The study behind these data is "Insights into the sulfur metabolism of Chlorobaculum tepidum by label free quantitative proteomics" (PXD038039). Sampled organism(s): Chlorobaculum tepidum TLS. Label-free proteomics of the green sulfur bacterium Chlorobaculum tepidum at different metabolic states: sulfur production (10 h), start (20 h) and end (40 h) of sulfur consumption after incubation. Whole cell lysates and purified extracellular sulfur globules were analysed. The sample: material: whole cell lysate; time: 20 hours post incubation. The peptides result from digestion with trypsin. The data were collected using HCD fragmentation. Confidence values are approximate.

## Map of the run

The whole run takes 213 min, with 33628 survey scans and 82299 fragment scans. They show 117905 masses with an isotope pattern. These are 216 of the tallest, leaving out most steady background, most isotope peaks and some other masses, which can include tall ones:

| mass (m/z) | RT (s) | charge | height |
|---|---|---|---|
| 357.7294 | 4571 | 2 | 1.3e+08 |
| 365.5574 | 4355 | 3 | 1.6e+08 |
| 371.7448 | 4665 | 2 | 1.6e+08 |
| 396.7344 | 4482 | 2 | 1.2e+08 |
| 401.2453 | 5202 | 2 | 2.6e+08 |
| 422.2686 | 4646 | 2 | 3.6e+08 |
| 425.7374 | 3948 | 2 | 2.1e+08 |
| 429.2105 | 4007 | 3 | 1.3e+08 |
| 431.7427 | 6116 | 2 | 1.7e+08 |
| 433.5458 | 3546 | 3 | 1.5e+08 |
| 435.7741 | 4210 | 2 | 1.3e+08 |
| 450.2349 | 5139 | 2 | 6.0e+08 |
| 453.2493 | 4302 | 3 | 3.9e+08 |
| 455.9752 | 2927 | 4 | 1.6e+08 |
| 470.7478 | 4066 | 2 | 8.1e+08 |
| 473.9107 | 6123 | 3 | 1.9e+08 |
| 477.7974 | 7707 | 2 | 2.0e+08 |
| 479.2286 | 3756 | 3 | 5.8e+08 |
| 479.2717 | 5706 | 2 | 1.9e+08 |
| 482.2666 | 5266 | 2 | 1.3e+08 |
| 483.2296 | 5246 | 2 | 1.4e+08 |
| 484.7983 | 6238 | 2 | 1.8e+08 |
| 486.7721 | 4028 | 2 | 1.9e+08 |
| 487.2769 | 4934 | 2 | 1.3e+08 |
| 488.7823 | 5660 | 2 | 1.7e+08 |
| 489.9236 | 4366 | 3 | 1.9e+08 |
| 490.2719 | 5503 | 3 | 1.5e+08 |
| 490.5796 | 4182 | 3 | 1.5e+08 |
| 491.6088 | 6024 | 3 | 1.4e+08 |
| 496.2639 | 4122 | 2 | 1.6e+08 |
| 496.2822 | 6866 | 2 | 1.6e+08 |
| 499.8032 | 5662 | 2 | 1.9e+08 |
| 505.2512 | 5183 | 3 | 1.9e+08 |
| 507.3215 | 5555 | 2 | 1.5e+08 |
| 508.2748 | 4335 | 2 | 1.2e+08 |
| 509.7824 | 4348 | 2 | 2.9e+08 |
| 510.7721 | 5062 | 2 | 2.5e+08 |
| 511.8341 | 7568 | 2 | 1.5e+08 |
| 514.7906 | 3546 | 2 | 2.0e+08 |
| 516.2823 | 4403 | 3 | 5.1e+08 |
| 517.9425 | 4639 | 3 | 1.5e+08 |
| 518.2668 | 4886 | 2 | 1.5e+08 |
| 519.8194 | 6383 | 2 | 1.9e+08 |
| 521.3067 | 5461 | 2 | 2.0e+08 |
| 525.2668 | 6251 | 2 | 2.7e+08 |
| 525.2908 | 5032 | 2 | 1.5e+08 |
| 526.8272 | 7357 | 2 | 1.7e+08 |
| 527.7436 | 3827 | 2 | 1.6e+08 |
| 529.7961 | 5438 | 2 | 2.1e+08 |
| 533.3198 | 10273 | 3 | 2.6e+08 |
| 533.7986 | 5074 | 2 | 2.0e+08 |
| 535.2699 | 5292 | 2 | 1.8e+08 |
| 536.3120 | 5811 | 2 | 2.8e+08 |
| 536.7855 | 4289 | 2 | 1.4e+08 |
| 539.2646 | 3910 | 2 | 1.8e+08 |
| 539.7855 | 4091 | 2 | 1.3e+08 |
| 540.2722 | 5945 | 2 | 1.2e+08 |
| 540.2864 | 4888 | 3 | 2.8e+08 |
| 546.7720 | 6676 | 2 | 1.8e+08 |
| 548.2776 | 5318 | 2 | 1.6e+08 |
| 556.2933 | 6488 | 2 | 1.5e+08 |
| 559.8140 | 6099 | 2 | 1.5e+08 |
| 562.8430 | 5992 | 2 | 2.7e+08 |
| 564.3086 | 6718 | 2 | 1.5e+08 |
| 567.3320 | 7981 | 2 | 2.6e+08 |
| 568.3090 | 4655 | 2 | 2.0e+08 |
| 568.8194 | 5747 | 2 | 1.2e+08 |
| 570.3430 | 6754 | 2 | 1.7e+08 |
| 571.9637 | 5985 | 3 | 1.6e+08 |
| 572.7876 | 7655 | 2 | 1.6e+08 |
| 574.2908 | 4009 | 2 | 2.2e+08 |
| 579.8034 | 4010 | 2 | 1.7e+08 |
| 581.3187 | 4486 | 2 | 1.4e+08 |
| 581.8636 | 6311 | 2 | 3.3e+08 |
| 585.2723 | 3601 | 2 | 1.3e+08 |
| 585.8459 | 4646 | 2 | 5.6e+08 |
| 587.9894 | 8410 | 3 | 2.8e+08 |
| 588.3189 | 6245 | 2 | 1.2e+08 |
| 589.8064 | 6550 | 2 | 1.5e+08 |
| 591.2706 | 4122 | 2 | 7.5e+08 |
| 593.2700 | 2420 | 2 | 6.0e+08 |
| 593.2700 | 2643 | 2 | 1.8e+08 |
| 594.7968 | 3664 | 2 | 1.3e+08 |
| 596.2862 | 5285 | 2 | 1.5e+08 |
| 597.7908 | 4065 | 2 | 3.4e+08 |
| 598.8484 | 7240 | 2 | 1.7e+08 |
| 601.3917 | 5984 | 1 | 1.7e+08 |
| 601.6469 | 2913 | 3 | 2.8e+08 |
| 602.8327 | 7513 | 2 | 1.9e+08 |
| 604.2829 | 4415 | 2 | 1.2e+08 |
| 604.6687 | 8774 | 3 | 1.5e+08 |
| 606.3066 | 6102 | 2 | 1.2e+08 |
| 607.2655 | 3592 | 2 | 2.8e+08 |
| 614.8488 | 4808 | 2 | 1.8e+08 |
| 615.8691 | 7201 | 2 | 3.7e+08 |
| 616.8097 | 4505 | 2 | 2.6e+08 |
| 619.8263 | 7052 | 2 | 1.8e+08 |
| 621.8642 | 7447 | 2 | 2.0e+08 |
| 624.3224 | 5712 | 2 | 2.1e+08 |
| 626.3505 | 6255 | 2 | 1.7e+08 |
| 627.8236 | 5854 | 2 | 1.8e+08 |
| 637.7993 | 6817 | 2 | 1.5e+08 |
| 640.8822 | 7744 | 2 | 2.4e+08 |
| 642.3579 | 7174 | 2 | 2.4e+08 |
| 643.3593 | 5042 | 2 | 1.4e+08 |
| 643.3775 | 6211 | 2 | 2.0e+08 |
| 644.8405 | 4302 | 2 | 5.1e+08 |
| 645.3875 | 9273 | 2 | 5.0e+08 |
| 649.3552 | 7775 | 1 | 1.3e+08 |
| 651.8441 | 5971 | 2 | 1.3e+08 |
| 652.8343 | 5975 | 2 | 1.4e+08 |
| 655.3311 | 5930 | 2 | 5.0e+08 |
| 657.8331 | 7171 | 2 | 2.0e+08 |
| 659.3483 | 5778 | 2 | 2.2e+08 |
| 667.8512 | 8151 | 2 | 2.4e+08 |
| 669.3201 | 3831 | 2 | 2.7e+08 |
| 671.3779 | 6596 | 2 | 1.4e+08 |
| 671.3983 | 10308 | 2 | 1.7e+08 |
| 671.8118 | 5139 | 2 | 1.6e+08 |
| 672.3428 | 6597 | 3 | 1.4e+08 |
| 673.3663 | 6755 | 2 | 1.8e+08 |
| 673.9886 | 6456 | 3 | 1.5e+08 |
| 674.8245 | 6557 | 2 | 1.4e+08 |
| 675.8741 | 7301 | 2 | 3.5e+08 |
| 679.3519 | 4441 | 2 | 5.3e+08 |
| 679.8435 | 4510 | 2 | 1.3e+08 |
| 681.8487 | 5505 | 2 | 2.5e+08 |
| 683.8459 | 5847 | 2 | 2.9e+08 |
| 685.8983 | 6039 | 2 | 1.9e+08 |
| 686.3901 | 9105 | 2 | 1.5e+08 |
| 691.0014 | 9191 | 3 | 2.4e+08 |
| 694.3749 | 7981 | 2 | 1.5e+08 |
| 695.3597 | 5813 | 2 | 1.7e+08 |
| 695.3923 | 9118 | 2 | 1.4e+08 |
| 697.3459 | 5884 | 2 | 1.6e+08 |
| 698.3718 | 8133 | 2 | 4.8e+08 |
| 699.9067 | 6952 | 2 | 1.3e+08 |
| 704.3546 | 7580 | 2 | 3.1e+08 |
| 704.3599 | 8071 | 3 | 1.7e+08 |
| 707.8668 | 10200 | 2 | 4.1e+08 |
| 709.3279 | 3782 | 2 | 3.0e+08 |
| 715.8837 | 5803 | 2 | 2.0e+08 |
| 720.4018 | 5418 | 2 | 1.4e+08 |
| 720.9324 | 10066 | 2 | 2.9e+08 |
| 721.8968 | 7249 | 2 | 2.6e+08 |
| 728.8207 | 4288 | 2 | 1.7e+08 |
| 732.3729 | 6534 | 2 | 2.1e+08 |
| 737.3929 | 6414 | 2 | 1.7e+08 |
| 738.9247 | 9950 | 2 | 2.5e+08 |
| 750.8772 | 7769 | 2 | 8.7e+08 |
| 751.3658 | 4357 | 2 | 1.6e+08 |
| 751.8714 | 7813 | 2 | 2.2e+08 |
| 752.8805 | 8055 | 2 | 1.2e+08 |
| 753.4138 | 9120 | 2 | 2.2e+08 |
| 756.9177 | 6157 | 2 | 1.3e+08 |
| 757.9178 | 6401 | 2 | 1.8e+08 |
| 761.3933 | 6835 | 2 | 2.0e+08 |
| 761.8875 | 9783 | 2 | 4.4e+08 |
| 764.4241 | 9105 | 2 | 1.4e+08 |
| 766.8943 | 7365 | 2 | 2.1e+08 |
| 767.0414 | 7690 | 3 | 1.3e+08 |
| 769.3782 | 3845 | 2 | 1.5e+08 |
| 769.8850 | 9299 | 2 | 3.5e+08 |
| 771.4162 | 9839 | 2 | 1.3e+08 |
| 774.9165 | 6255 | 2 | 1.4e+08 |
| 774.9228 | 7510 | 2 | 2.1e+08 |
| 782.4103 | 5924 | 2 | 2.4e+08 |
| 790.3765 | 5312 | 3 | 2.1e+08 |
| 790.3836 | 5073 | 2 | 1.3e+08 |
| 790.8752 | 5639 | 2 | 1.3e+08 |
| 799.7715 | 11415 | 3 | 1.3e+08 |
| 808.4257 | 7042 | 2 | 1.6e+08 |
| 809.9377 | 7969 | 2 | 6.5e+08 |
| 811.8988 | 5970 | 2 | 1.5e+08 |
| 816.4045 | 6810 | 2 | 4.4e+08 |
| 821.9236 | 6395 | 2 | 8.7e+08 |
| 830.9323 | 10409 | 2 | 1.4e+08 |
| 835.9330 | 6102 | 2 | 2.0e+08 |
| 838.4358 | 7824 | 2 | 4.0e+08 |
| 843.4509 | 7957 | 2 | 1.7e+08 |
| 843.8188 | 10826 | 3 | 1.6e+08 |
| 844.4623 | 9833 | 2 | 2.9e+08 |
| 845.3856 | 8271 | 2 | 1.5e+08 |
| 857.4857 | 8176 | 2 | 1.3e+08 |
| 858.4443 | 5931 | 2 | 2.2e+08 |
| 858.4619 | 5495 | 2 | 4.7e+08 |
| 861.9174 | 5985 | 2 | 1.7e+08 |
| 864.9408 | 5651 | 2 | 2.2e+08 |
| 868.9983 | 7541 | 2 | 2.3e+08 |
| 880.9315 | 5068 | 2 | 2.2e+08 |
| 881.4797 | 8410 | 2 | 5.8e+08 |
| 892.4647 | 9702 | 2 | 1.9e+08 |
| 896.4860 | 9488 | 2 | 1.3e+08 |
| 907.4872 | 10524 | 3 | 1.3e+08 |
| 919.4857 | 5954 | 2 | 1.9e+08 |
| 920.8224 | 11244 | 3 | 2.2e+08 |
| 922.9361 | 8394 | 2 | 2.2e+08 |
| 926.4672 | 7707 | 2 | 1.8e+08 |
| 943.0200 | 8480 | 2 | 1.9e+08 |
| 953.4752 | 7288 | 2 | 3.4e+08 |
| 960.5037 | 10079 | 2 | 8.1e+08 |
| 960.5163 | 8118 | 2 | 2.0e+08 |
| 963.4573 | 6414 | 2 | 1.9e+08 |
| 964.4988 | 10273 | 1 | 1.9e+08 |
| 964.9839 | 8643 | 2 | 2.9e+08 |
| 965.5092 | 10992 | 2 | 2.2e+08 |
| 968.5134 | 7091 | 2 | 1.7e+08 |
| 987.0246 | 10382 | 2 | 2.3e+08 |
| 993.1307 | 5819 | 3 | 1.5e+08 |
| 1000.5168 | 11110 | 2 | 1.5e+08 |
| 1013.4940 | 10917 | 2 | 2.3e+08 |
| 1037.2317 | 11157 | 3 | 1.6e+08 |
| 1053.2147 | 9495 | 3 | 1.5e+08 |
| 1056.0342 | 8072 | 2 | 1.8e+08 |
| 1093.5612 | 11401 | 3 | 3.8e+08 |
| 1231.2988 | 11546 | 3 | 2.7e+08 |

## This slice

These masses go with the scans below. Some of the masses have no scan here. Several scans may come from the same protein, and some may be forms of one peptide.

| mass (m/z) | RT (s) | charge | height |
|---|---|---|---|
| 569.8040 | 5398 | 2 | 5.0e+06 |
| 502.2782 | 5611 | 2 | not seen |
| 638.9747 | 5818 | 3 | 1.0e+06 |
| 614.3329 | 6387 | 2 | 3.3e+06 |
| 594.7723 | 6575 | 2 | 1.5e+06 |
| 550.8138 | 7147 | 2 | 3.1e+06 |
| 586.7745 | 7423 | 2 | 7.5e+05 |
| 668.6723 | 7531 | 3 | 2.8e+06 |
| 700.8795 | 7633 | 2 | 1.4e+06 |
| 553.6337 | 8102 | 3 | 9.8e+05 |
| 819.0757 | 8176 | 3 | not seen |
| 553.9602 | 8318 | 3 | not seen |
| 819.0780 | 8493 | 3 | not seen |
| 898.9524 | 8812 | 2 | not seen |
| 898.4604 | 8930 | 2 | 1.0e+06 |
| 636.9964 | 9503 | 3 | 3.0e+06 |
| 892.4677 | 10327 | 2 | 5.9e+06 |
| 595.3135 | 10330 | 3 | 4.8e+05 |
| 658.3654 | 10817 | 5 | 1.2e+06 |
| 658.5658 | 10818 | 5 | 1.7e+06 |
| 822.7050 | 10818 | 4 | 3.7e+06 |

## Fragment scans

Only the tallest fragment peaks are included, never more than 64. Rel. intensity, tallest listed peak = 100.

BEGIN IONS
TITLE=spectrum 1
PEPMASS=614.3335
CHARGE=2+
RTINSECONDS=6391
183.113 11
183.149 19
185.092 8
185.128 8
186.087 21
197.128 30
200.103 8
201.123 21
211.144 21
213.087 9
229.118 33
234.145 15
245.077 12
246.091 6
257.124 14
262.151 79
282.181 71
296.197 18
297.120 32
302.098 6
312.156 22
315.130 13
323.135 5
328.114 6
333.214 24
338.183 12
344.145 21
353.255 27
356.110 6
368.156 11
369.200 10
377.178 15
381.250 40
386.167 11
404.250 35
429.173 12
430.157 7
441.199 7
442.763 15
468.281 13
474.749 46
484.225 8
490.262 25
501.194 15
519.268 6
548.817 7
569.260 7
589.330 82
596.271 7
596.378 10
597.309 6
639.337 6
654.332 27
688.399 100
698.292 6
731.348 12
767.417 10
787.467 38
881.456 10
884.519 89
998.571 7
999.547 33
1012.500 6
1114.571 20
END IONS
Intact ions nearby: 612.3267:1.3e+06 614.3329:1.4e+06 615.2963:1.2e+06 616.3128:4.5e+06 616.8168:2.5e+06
Assignments:
262.151  y2 +SR
377.178  y3 +D
490.262  y4 +I
589.330  y5 +V
688.399  y6 +V
787.467  y7 +V
884.519  y8 +P
442.763  y8++
999.547  y9 +D
1114.571  y10 +D
229.118  b2 +LD
344.145  b3 +D
441.199  b4 +P
639.337  b6 +VV
201.123  a2
185.092  DP-CO internal
197.128  PV internal
213.087  DP internal
296.197  PVV internal
312.156  DPV internal
328.114  DDP internal
Candidate sequences: {"LDDPVVVIDSR": 0.99}

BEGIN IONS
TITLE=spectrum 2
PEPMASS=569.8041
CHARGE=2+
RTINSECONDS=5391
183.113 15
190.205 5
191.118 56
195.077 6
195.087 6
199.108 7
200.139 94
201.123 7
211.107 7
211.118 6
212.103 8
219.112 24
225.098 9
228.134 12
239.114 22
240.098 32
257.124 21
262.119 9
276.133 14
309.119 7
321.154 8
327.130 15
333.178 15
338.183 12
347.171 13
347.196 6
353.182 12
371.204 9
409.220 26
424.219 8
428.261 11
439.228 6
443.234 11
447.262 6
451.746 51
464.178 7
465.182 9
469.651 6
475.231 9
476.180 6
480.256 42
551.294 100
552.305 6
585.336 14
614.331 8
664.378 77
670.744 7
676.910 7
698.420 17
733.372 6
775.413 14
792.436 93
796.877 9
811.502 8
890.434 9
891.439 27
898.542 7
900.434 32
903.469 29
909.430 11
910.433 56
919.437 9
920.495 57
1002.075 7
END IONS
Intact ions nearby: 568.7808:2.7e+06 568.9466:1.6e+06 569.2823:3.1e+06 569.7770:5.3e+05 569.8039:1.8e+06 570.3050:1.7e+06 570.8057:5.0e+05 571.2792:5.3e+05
Assignments:
338.183  y2 +YR
409.220  y3 +A
480.256  y4 +A
551.294  y5 +A
664.378  y6 +L
792.436  y7 +Q
920.495  y8 +Q
219.112  b2 +AF
347.171  b3 +Q
475.231  b4 +Q
321.154  y2-NH3
775.413  y7-NH3
903.469  y8-NH3
191.118  a2
257.124  QQ internal
276.133  FQ internal
Candidate sequences: {"AFQQLAAAYR": 0.99}

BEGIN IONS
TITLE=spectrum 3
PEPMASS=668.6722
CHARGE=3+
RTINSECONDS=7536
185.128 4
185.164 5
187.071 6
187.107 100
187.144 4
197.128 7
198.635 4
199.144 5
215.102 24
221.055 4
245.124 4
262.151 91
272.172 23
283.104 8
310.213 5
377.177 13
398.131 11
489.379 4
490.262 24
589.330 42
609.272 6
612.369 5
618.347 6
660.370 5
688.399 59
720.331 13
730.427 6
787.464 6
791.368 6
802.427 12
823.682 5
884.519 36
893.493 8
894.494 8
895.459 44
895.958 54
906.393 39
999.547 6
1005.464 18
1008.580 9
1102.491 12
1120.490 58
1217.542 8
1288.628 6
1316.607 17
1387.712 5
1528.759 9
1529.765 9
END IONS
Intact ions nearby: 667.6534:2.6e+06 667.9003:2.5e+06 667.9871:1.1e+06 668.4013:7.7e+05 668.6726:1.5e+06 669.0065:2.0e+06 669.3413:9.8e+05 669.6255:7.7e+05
Against scan 1, the neutral mass is about 776.34 Da heavier. Recurring here: that scan's y2, y3, y4, y5, y6, y7, y8 and y9. Shifted by that mass: scan 1's b2 to 1005.464 (b9 here), b3 to 1120.490 (b10 here), b4 to 1217.542 (b11 here).
Assignments:
262.151  y2 +SR
377.177  y3 +D
490.262  y4 +I
589.330  y5 +V
688.399  y6 +V
787.464  y7 +V
884.519  y8 +P
999.547  y9 +D
802.427  y14++
895.459  y16++ +GE
215.102  b2 +DV
1005.464  b9
1120.490  b10 +D
1217.542  b11 +P
609.272  b11++
1316.607  b12 +V
245.124  y2-NH3
187.107  a2
187.071  GE internal
197.128  PV internal
199.144  VV internal
895.958  y16++ 13C
Candidate sequences: {"DVGEGYRLDDPVVVIDSR": 0.99}

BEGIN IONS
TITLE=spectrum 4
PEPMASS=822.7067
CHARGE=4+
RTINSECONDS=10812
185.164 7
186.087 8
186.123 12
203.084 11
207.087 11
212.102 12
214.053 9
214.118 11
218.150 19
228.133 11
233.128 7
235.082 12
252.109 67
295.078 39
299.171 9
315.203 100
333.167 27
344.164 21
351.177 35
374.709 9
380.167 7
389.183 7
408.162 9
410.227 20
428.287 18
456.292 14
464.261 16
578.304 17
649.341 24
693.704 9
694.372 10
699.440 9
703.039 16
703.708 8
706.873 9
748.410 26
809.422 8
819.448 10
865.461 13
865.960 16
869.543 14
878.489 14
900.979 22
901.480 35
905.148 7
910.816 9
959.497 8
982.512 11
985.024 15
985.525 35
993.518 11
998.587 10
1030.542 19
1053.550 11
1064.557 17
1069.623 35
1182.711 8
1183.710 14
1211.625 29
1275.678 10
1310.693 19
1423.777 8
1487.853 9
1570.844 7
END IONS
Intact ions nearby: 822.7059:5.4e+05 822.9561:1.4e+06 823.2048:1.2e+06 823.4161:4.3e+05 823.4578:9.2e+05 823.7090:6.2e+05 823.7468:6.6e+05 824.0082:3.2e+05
Assignments:
218.150  y2 +AK
315.203  y3 +P
428.287  y4 +L
699.440  y7 +GTL
869.543  y9 +GL
998.587  y10 +E
1069.623  y11 +A
1182.711  y12 +I
1487.853  y15 +PAH
252.109  b2 +HN
351.177  b3 +V
464.261  b4 +I
578.304  b5 +N
649.341  b6 +A
748.410  b7 +V
374.709  b7++
819.448  b8 +A
410.227  b8++
1275.678  b14
706.873  b15++ +H
865.461  b18++ +FGL
900.979  b19++ +A
985.024  b21++ +PA
1053.550  b22++ +H
235.082  b2-NH3
333.167  b3-H2O
959.497  b10-H2O
1030.542  b11-H2O
186.087  NA internal
186.123  NV-CO internal
214.118  NV internal
228.133  IN internal
299.171  INA internal
865.960  b18++ 13C
901.480  b19++ 13C
985.525  b21++ 13C
Candidate sequences: {"HNVINAVAASAVGAHFGLAPAHIAEGLGTLLPAK": 0.99}
Further peaks fit a co-eluting peptide: M(+15.99)M(+15.99)IPYGATFLVFADYMKPALR (3+, m/z 823.08): b2 295.078, b3 408.162, y4 456.292, y7 878.489, y8 993.518, y9 1064.557, y10 1211.625, y11 1310.693, y12 1423.777, y13 1570.844

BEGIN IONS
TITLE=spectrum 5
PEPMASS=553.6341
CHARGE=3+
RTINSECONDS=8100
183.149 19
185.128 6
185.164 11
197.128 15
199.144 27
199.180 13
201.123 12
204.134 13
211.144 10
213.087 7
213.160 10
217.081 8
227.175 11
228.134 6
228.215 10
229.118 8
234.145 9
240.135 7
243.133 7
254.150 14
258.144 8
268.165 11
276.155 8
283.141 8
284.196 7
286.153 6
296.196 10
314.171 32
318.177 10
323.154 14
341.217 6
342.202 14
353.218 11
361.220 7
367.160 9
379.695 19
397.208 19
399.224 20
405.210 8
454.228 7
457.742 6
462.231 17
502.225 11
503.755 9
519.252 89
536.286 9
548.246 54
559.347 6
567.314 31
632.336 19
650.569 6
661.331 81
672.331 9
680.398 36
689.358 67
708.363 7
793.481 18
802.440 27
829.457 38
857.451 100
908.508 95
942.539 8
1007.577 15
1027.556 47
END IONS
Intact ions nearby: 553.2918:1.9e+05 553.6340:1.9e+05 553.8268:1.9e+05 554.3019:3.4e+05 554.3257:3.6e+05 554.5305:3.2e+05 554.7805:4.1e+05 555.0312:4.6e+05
Assignments:
204.134  y2 +GK
318.177  y3 +N
405.210  y4 +S
462.231  y5 +G
519.252  y6 +G
632.336  y7 +I
689.358  y8 +G
802.440  y9 +I
286.153  b2 +ER
548.246  b4 +FD
661.331  b5 +I
379.695  b6++ +P
857.451  b7 +V
1027.556  b9 +IG
502.225  y6-NH3
672.331  y8-NH3
829.457  a7
183.149  IP-CO internal
185.164  VI-CO internal
197.128  PV internal
201.123  DI-CO internal
211.144  IP internal
213.160  VI internal
228.134  GIG internal
229.118  DI internal
284.196  IGI internal
341.217  IGIG internal
Candidate sequences: {"ERFDIPVIGIGGSNGK": 0.99}
Further peaks fit a co-eluting peptide: VVDLLGIYSK (2+, m/z 553.83): b2 199.144, y2 234.145, b3 314.171, y3 397.208, y5 567.314, y6 680.398, y7 793.481, y8 908.508, y9 1007.577

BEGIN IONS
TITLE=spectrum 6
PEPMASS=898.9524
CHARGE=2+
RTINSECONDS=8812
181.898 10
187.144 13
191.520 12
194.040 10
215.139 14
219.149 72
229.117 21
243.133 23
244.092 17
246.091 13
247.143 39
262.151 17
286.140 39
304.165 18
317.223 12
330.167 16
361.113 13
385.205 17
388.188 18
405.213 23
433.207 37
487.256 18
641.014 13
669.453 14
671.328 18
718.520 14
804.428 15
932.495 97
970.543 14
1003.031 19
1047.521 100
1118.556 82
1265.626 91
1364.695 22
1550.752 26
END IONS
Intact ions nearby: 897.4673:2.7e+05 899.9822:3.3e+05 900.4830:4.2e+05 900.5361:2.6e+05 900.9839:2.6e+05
Assignments:
262.151  y2 +SR
804.428  y7
932.495  y9 +GA
1047.521  y10 +N(+0.98)
1118.556  y11 +A
1265.626  y12 +F
1364.695  y13 +V
1550.752  y15 +GE
247.143  b2 +FV
304.165  b3 +G
433.207  b4 +E
219.149  a2
405.213  a4
229.117  EV internal
244.092  AN(+0.98)G internal
286.140  VGE internal
385.205  VGEV internal
Candidate sequences: {"FVGEVFAN(+0.98)GASWAVVSR": 0.99}

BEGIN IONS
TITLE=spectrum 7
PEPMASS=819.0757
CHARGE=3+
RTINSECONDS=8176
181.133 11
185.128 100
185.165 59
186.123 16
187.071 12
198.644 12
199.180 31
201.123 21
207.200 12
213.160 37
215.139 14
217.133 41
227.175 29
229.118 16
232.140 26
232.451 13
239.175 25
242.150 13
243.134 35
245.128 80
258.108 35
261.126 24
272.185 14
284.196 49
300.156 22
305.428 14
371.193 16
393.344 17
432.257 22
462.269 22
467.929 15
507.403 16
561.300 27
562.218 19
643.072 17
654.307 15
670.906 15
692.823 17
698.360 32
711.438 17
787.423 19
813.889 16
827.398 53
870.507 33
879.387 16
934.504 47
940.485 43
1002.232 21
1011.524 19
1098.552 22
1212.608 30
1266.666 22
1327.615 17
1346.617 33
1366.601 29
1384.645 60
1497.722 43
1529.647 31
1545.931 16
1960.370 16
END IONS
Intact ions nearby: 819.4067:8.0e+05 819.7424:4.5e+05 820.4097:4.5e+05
Assignments:
232.140  y2 +GR
432.257  y4 +SI
561.300  y5 +E
698.360  y6 +H
827.398  y7 +E
940.485  y8 +I
1011.524  y9 +A
1098.552  y10 +S
1212.608  y11 +N
1327.615  y12 +D
1384.645  y13 +G
692.823  y13++
1497.722  y14 +L
813.889  y15++ +E
185.128  b2 +IA
284.196  b3 +V
300.156  ELG internal
Candidate sequences: {"IAVLGDM(+15.99)LELGDNSAIEHESIGR": 0.99}

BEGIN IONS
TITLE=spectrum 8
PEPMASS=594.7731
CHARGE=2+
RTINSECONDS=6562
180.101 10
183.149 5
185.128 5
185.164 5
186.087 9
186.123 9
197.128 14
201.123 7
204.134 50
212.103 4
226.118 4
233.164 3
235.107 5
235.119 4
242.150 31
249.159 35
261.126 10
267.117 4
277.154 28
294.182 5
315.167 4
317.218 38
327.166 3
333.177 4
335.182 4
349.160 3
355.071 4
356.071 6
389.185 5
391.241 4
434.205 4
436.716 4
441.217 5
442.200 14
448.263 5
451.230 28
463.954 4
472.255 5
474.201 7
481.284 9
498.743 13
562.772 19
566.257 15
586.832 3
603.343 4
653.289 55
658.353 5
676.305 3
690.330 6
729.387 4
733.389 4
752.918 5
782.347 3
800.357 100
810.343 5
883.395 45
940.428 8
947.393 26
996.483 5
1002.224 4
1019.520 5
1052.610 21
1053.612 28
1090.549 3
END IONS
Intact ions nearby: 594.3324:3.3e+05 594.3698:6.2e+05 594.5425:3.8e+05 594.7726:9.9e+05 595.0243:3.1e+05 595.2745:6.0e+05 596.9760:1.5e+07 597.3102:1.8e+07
Assignments:
451.230  y3 +FER
566.257  y4 +D
653.289  y5 +S
800.357  y6 +F
947.393  y7 +M(+15.99)
474.201  y7++
242.150  b3 +GAL
389.185  b4 +M(+15.99)
434.205  y3-NH3
782.347  y6-H2O
883.395  y7-CH4SO
442.200  y7-CH4SO++
996.483  y8-CH4SO
472.255  b5-CH4SO
562.772  prec-CH4SO++
Candidate sequences: {"GALM(+15.99)FSDFER": 0.99}

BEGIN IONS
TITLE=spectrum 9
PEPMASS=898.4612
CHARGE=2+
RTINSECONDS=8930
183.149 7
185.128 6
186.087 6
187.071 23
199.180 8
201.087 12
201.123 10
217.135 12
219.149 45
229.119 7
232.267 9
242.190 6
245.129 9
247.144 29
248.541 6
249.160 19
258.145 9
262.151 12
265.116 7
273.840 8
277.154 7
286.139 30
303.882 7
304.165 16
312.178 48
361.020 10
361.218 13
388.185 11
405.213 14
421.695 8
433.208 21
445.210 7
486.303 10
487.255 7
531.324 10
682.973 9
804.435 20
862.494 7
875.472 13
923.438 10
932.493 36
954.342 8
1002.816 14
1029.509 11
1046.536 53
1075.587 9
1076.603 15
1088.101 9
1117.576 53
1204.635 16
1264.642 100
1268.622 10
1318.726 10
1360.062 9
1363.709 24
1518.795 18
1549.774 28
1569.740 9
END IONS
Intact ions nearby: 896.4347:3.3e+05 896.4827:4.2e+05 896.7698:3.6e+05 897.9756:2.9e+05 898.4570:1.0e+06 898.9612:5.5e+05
Relative to scan 6, this peptide measures about 0.98 Da lighter. Shared peaks include that scan's b2, b3, b4, y2, y7 and y9. Moved by the same mass: scan 6's y10 to 1046.536, y11 to 1117.576, y12 to 1264.642, y13 to 1363.709, y15 to 1549.774.
Assignments:
262.151  y2 +SR
361.218  y3 +V
531.324  y5 +AV
804.435  y7 +SW
875.472  y8 +A
932.493  y9 +G
1046.536  y10 +N
1117.576  y11 +A
1264.642  y12 +F
1363.709  y13 +V
1549.774  y15 +GE
247.144  b2 +FV
304.165  b3 +G
433.208  b4 +E
1029.509  y10-NH3
219.149  a2
405.213  a4
186.087  AN internal
187.071  GE internal
201.123  EV-CO internal
229.119  EV internal
286.139  VGE internal
Candidate sequences: {"FVGEVFANGASWAVVSR": 0.99}

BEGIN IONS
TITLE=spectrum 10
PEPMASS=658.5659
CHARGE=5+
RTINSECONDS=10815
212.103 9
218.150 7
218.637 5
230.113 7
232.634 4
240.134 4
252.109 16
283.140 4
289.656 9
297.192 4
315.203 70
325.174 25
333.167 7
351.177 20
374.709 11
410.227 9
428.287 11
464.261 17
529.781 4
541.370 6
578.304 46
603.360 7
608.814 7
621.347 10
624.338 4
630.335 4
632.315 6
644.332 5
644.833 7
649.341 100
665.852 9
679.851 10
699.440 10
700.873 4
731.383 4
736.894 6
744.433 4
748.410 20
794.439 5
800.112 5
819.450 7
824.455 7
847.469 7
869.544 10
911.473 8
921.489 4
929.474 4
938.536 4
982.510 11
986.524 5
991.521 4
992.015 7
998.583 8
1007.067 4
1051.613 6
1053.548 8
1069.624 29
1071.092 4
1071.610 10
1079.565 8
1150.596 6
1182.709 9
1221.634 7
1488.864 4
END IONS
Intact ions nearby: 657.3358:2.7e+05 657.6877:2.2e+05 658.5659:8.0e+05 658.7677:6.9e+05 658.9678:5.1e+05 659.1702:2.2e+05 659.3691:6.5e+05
Assignments:
218.150  y2 +AK
315.203  y3 +P
428.287  y4 +L
541.370  y5 +L
699.440  y7 +GT
869.544  y9 +GL
998.583  y10 +E
1069.624  y11 +A
1182.709  y12 +I
744.433  y15++ +PAH
938.536  y19++
1007.067  y20++ +H
1071.092  y22++ +GA
800.112  y25+++ +SAV
847.469  y27+++ +AA
252.109  b2 +HN
351.177  b3 +V
464.261  b4 +I
232.634  b4++
578.304  b5 +N
289.656  b5++
649.341  b6 +A
325.174  b6++
748.410  b7 +V
374.709  b7++
819.450  b8 +A
410.227  b8++
1053.548  b22++
297.192  y3-H2O
1051.613  y11-H2O
333.167  b3-H2O
632.315  b6-NH3
731.383  b7-NH3
621.347  a6
212.103  AAS-H2O internal
230.113  AAS internal
240.134  APA internal
Candidate sequences: {"HNVINAVAASAVGAHFGLAPAHIAEGLGTLLPAK via the M+1 peak": 0.99}

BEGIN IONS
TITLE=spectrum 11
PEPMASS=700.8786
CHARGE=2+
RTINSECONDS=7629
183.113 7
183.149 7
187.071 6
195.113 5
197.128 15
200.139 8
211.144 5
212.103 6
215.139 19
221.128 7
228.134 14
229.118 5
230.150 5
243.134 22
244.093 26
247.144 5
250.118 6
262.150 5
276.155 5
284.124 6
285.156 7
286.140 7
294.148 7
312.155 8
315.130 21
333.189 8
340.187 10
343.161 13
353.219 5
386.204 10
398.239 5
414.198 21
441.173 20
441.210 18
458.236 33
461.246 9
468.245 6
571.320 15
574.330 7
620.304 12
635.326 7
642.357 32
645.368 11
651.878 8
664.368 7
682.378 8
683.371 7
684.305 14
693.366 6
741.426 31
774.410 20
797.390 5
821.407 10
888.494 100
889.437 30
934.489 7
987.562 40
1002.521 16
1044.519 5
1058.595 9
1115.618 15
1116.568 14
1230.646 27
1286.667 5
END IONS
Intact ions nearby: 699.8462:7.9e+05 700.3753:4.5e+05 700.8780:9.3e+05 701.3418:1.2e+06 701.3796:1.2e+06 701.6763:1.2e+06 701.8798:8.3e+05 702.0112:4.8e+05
Assignments:
458.236  y4
571.320  y5 +L
642.357  y6 +A
741.426  y7 +V
888.494  y8 +F
987.562  y9 +V
1058.595  y10 +A
1115.618  y11 +G
1230.646  y12 +D
286.140  b3 +AVD
343.161  b4 +G
414.198  b5 +A
441.210  y4-NH3
386.204  a5
183.149  LP-CO internal
187.071  GE internal
211.144  LP internal
228.134  GAV internal
244.093  DGA internal
247.144  VF internal
284.124  PGE internal
Candidate sequences: {"AVDGAVFVALPGER": 0.99}
Further peaks fit a co-eluting peptide: IGLNLDEAIQASR (2+, m/z 700.38): y2 262.150, y3 333.189, b4 398.239, y4 461.246, y5 574.330, y6 645.368, y7 774.410, y8 889.437, y9 1002.521, y10 1116.568, y12 1286.667

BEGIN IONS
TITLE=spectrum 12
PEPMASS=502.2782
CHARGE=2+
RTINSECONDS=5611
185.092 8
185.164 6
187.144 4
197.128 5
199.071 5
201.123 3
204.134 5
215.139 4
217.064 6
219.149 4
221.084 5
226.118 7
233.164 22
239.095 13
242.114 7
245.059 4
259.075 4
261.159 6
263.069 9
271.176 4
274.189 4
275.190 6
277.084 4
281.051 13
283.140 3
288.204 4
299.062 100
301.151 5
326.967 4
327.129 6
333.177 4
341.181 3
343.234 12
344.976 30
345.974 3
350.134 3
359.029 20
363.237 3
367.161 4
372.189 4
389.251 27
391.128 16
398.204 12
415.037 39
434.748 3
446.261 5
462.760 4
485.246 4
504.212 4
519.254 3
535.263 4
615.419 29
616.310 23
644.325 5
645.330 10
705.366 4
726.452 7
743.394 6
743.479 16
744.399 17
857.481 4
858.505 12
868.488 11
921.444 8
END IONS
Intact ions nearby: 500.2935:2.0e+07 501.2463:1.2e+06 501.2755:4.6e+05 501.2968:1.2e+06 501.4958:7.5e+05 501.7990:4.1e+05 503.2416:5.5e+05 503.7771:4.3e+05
Assignments:
343.234  y3 +PVK
644.325  y6 +ADD
743.394  y7 +V
261.159  b2 +FL
233.164  a2
Candidate sequences: {"FLVADDPVK": 0.90}
Further peaks fit a co-eluting peptide: M(+15.99)DQLITLR (2+, m/z 503.27): b2 263.069, y2 288.204, y3 389.251, b3 391.128, b4 504.212, y5 615.419, y6 743.479, y7 858.505

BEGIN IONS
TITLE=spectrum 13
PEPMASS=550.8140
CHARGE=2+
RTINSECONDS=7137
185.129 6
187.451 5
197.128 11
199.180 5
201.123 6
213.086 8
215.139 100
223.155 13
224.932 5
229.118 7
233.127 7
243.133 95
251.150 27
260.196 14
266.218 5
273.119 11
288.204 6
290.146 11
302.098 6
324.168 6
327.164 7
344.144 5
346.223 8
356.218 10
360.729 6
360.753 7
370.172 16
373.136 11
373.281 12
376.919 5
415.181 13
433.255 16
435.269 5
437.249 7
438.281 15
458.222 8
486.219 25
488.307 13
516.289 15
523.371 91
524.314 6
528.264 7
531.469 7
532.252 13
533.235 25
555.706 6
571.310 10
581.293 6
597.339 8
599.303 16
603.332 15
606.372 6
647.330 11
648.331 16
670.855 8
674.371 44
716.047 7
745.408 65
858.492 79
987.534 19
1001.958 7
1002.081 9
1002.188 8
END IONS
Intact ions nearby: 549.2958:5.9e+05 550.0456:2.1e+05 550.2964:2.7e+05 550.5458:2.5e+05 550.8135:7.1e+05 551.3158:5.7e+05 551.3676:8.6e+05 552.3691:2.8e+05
Assignments:
260.196  y2 +IK
373.281  y3 +L
488.307  y4 +D
603.332  y5 +D
674.371  y6 +A
745.408  y7 +A
858.492  y8 +L
987.534  y9 +E
243.133  b2 +LE
356.218  b3 +L
215.139  a2
185.129  LA internal
201.123  DL-CO internal
229.118  DL internal
302.098  ADD internal
344.144  DDL internal
373.136  AADD internal
415.181  ADDL internal
Candidate sequences: {"LELAADDLIK": 0.99}

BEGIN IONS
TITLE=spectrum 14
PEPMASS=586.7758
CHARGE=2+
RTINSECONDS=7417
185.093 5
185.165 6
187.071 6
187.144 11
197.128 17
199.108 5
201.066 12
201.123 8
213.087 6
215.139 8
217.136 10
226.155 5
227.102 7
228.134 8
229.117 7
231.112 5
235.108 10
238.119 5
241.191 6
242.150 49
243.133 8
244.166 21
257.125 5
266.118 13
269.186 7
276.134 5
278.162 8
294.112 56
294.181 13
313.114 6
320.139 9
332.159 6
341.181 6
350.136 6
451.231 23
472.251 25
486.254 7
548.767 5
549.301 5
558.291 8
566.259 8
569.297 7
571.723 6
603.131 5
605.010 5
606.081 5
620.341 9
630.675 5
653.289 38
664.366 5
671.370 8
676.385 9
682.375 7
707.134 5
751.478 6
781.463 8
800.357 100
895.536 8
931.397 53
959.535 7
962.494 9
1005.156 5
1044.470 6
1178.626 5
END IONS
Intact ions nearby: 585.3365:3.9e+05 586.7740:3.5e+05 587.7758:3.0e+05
Relative to scan 8, this peptide measures about 15.99 Da lighter. Shared peaks include scan 8's b3, y3, y4, y5 and y6. Shifted by that mass: scan 8's y7 to 931.397.
Assignments:
451.231  y3 +FER
566.259  y4 +D
653.289  y5 +S
800.357  y6 +F
931.397  y7 +M
242.150  b3 +GAL
350.136  FSD internal
Candidate sequences: {"GALMFSDFER": 0.99}

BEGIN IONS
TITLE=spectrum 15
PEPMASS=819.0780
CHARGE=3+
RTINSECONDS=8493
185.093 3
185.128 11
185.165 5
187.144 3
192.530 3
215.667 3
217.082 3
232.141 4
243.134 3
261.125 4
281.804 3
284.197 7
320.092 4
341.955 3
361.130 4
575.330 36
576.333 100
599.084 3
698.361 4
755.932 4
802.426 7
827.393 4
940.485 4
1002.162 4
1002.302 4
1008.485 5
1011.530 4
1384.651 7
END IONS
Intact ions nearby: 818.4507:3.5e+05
The same precursor as scan 7, but 5 min later. Shared peaks include scan 7's b2, b3, y2, y6, y7, y8, y9 and y13.
Assignments:
232.141  y2 +GR
698.361  y6
827.393  y7 +E
940.485  y8 +I
1011.530  y9 +A
1384.651  y13
185.128  b2 +IA
284.197  b3 +V
Candidate sequences: {"IAVLGDM(+15.99)LELGDNSAIEHESIGR": 0.90}

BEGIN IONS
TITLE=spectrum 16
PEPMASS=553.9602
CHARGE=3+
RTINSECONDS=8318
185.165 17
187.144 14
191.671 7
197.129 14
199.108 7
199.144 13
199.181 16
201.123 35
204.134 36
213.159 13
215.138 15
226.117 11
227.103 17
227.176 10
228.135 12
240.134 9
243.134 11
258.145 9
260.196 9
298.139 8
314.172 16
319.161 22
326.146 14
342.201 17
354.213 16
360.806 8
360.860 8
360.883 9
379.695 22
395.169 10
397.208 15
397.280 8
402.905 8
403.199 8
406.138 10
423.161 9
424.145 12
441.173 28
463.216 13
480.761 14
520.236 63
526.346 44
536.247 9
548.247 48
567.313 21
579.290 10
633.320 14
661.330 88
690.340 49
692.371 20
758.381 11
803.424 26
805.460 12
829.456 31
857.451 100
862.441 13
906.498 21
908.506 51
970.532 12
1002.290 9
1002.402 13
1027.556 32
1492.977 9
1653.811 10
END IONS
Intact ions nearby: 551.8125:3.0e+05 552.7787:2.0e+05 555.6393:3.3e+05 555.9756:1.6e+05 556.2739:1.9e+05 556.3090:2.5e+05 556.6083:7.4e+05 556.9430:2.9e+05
Compared with scan 5, this peptide measures about 0.98 Da heavier. The peaks in common include scan 5's b4, b5, b6++, b7, b9 and y2. Moved by the same mass: scan 5's y3 to 319.161, y5 to 463.216, y6 to 520.236, y7 to 633.320, y8 to 690.340.
Assignments:
204.134  y2 +GK
319.161  y3 +N(+0.98)
463.216  y5 +GS
520.236  y6 +G
633.320  y7 +I
690.340  y8 +G
803.424  y9 +I
548.247  b4
661.330  b5 +I
758.381  b6 +P
379.695  b6++
857.451  b7 +V
970.532  b8 +I
1027.556  b9 +G
829.456  a7
185.165  VI-CO internal
197.129  PV internal
213.159  VI internal
228.135  GIG internal
Candidate sequences: {"ERFDIPVIGIGGSN(+0.98)GK": 0.98}

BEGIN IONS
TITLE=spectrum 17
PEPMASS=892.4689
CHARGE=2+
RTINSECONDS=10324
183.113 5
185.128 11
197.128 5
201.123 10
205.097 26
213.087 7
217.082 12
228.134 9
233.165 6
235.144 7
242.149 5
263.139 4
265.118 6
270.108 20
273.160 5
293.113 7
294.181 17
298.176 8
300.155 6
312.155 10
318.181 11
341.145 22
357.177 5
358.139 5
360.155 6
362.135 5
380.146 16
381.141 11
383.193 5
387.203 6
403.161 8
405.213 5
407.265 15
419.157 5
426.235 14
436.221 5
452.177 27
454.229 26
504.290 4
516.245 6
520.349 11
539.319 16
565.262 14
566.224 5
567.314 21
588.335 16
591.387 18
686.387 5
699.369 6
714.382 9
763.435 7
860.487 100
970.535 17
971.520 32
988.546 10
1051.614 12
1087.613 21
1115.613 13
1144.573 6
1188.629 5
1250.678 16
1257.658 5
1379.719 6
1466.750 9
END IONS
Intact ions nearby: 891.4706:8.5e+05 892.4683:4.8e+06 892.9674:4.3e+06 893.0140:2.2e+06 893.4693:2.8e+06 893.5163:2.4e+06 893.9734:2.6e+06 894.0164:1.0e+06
Assignments:
294.181  y2 +FK
407.265  y3 +L
520.349  y4 +L
591.387  y5 +A
763.435  y7 +GD
860.487  y8 +P
988.546  y9 +Q
1087.613  y10 +V
1250.678  y11 +Y
1379.719  y12 +E
1466.750  y13 +S
205.097  b2 +GF
318.181  b3 +L
405.213  b4 +S
970.535  y9-H2O
971.520  y9-NH3
387.203  b4-H2O
516.245  b5-H2O
183.113  LS-H2O internal
185.128  AL internal
201.123  LS internal
217.082  SE internal
228.134  VQ internal
235.144  YV-CO internal
263.139  YV internal
265.118  EY-CO internal
270.108  PGD internal
293.113  EY internal
300.155  DAL internal
341.145  PGDA internal
357.177  GDAL internal
362.135  SEY-H2O internal
380.146  SEY internal
454.229  PGDAL internal
567.314  PGDALL internal
Candidate sequences: {"GFLSEYVQPGDALLFK": 0.99}

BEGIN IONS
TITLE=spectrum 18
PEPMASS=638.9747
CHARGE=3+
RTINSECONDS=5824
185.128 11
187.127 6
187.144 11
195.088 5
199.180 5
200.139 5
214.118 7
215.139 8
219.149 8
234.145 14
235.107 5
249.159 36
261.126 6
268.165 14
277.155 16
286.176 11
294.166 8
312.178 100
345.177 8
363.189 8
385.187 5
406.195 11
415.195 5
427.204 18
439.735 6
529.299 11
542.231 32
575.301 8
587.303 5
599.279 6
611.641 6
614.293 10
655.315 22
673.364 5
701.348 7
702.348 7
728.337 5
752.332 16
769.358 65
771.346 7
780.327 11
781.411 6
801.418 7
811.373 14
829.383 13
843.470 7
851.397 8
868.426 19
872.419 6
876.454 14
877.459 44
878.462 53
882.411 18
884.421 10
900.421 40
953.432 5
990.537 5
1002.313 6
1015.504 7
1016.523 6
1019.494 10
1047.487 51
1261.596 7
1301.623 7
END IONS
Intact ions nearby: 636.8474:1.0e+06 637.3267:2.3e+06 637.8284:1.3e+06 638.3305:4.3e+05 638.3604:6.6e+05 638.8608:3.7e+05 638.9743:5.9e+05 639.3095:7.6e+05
Assignments:
312.178  y2 +HR
427.204  y3 +D
542.231  y4 +D
655.315  y5 +L
769.358  y6 +N
385.187  y6++
868.426  y7 +V
1015.504  y8 +F
1301.623  y12
277.155  b2 +YL
406.195  b3 +E
614.293  b5 +AH
728.337  b7 +GG
829.383  b8 +T
415.195  b8++
900.421  b9 +A
1047.487  b10 +F
294.166  y2-H2O
752.332  y6-NH3
851.397  y7-NH3
811.373  b8-H2O
882.411  b9-H2O
249.159  a2
872.419  a9
1019.494  a10
195.088  HG internal
214.118  VN internal
Candidate sequences: {"YLEAHGGTAFVNLDDHR": 0.99}

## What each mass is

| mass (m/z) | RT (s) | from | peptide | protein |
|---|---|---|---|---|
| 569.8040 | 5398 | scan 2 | AFQQLAAAYR | murF |
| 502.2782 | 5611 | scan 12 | FLVADDPVK | murF |
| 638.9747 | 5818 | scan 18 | YLEAHGGTAFVNLDDHR | murF |
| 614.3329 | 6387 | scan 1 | LDDPVVVIDSR | murF |
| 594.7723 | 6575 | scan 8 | GALM(+15.99)FSDFER | murF |
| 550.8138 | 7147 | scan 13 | LELAADDLIK | murF |
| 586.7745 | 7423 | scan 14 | GALMFSDFER | murF |
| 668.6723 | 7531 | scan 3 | DVGEGYRLDDPVVVIDSR | murF |
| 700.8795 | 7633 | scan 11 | AVDGAVFVALPGER | murF |
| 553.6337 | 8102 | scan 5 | ERFDIPVIGIGGSNGK | murF |
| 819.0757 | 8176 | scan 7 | IAVLGDM(+15.99)LELGDNSAIEHESIGR | murF |
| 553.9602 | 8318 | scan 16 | ERFDIPVIGIGGSN(+0.98)GK | murF |
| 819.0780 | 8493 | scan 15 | IAVLGDM(+15.99)LELGDNSAIEHESIGR | murF |
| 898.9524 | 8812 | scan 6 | FVGEVFAN(+0.98)GASWAVVSR | murF |
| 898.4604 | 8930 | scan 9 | FVGEVFANGASWAVVSR | murF |
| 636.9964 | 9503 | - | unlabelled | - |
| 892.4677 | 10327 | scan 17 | GFLSEYVQPGDALLFK | murF |
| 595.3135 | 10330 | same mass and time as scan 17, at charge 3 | GFLSEYVQPGDALLFK | murF |
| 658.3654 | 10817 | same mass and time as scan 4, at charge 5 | HNVINAVAASAVGAHFGLAPAHIAEGLGTLLPAK | murF |
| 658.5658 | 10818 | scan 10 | HNVINAVAASAVGAHFGLAPAHIAEGLGTLLPAK via the M+1 peak | murF |
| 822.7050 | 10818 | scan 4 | HNVINAVAASAVGAHFGLAPAHIAEGLGTLLPAK | murF |

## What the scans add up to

- Scans 1, 2, 3, 4, 5, 6, 7, 8, 9, 10, 11, 12, 13, 14, 15, 16, 17 and 18: 13 peptides of UDP-N-acetylmuramoyl-tripeptide--D-alanyl-D-alanine ligase (murF, Q8KGD0). These scans cover residues 5-14, 22-39, 41-54, 60-76, 93-127, 224-240, 299-332, 376-398, 438-453 and 460-469 of its 476 residues.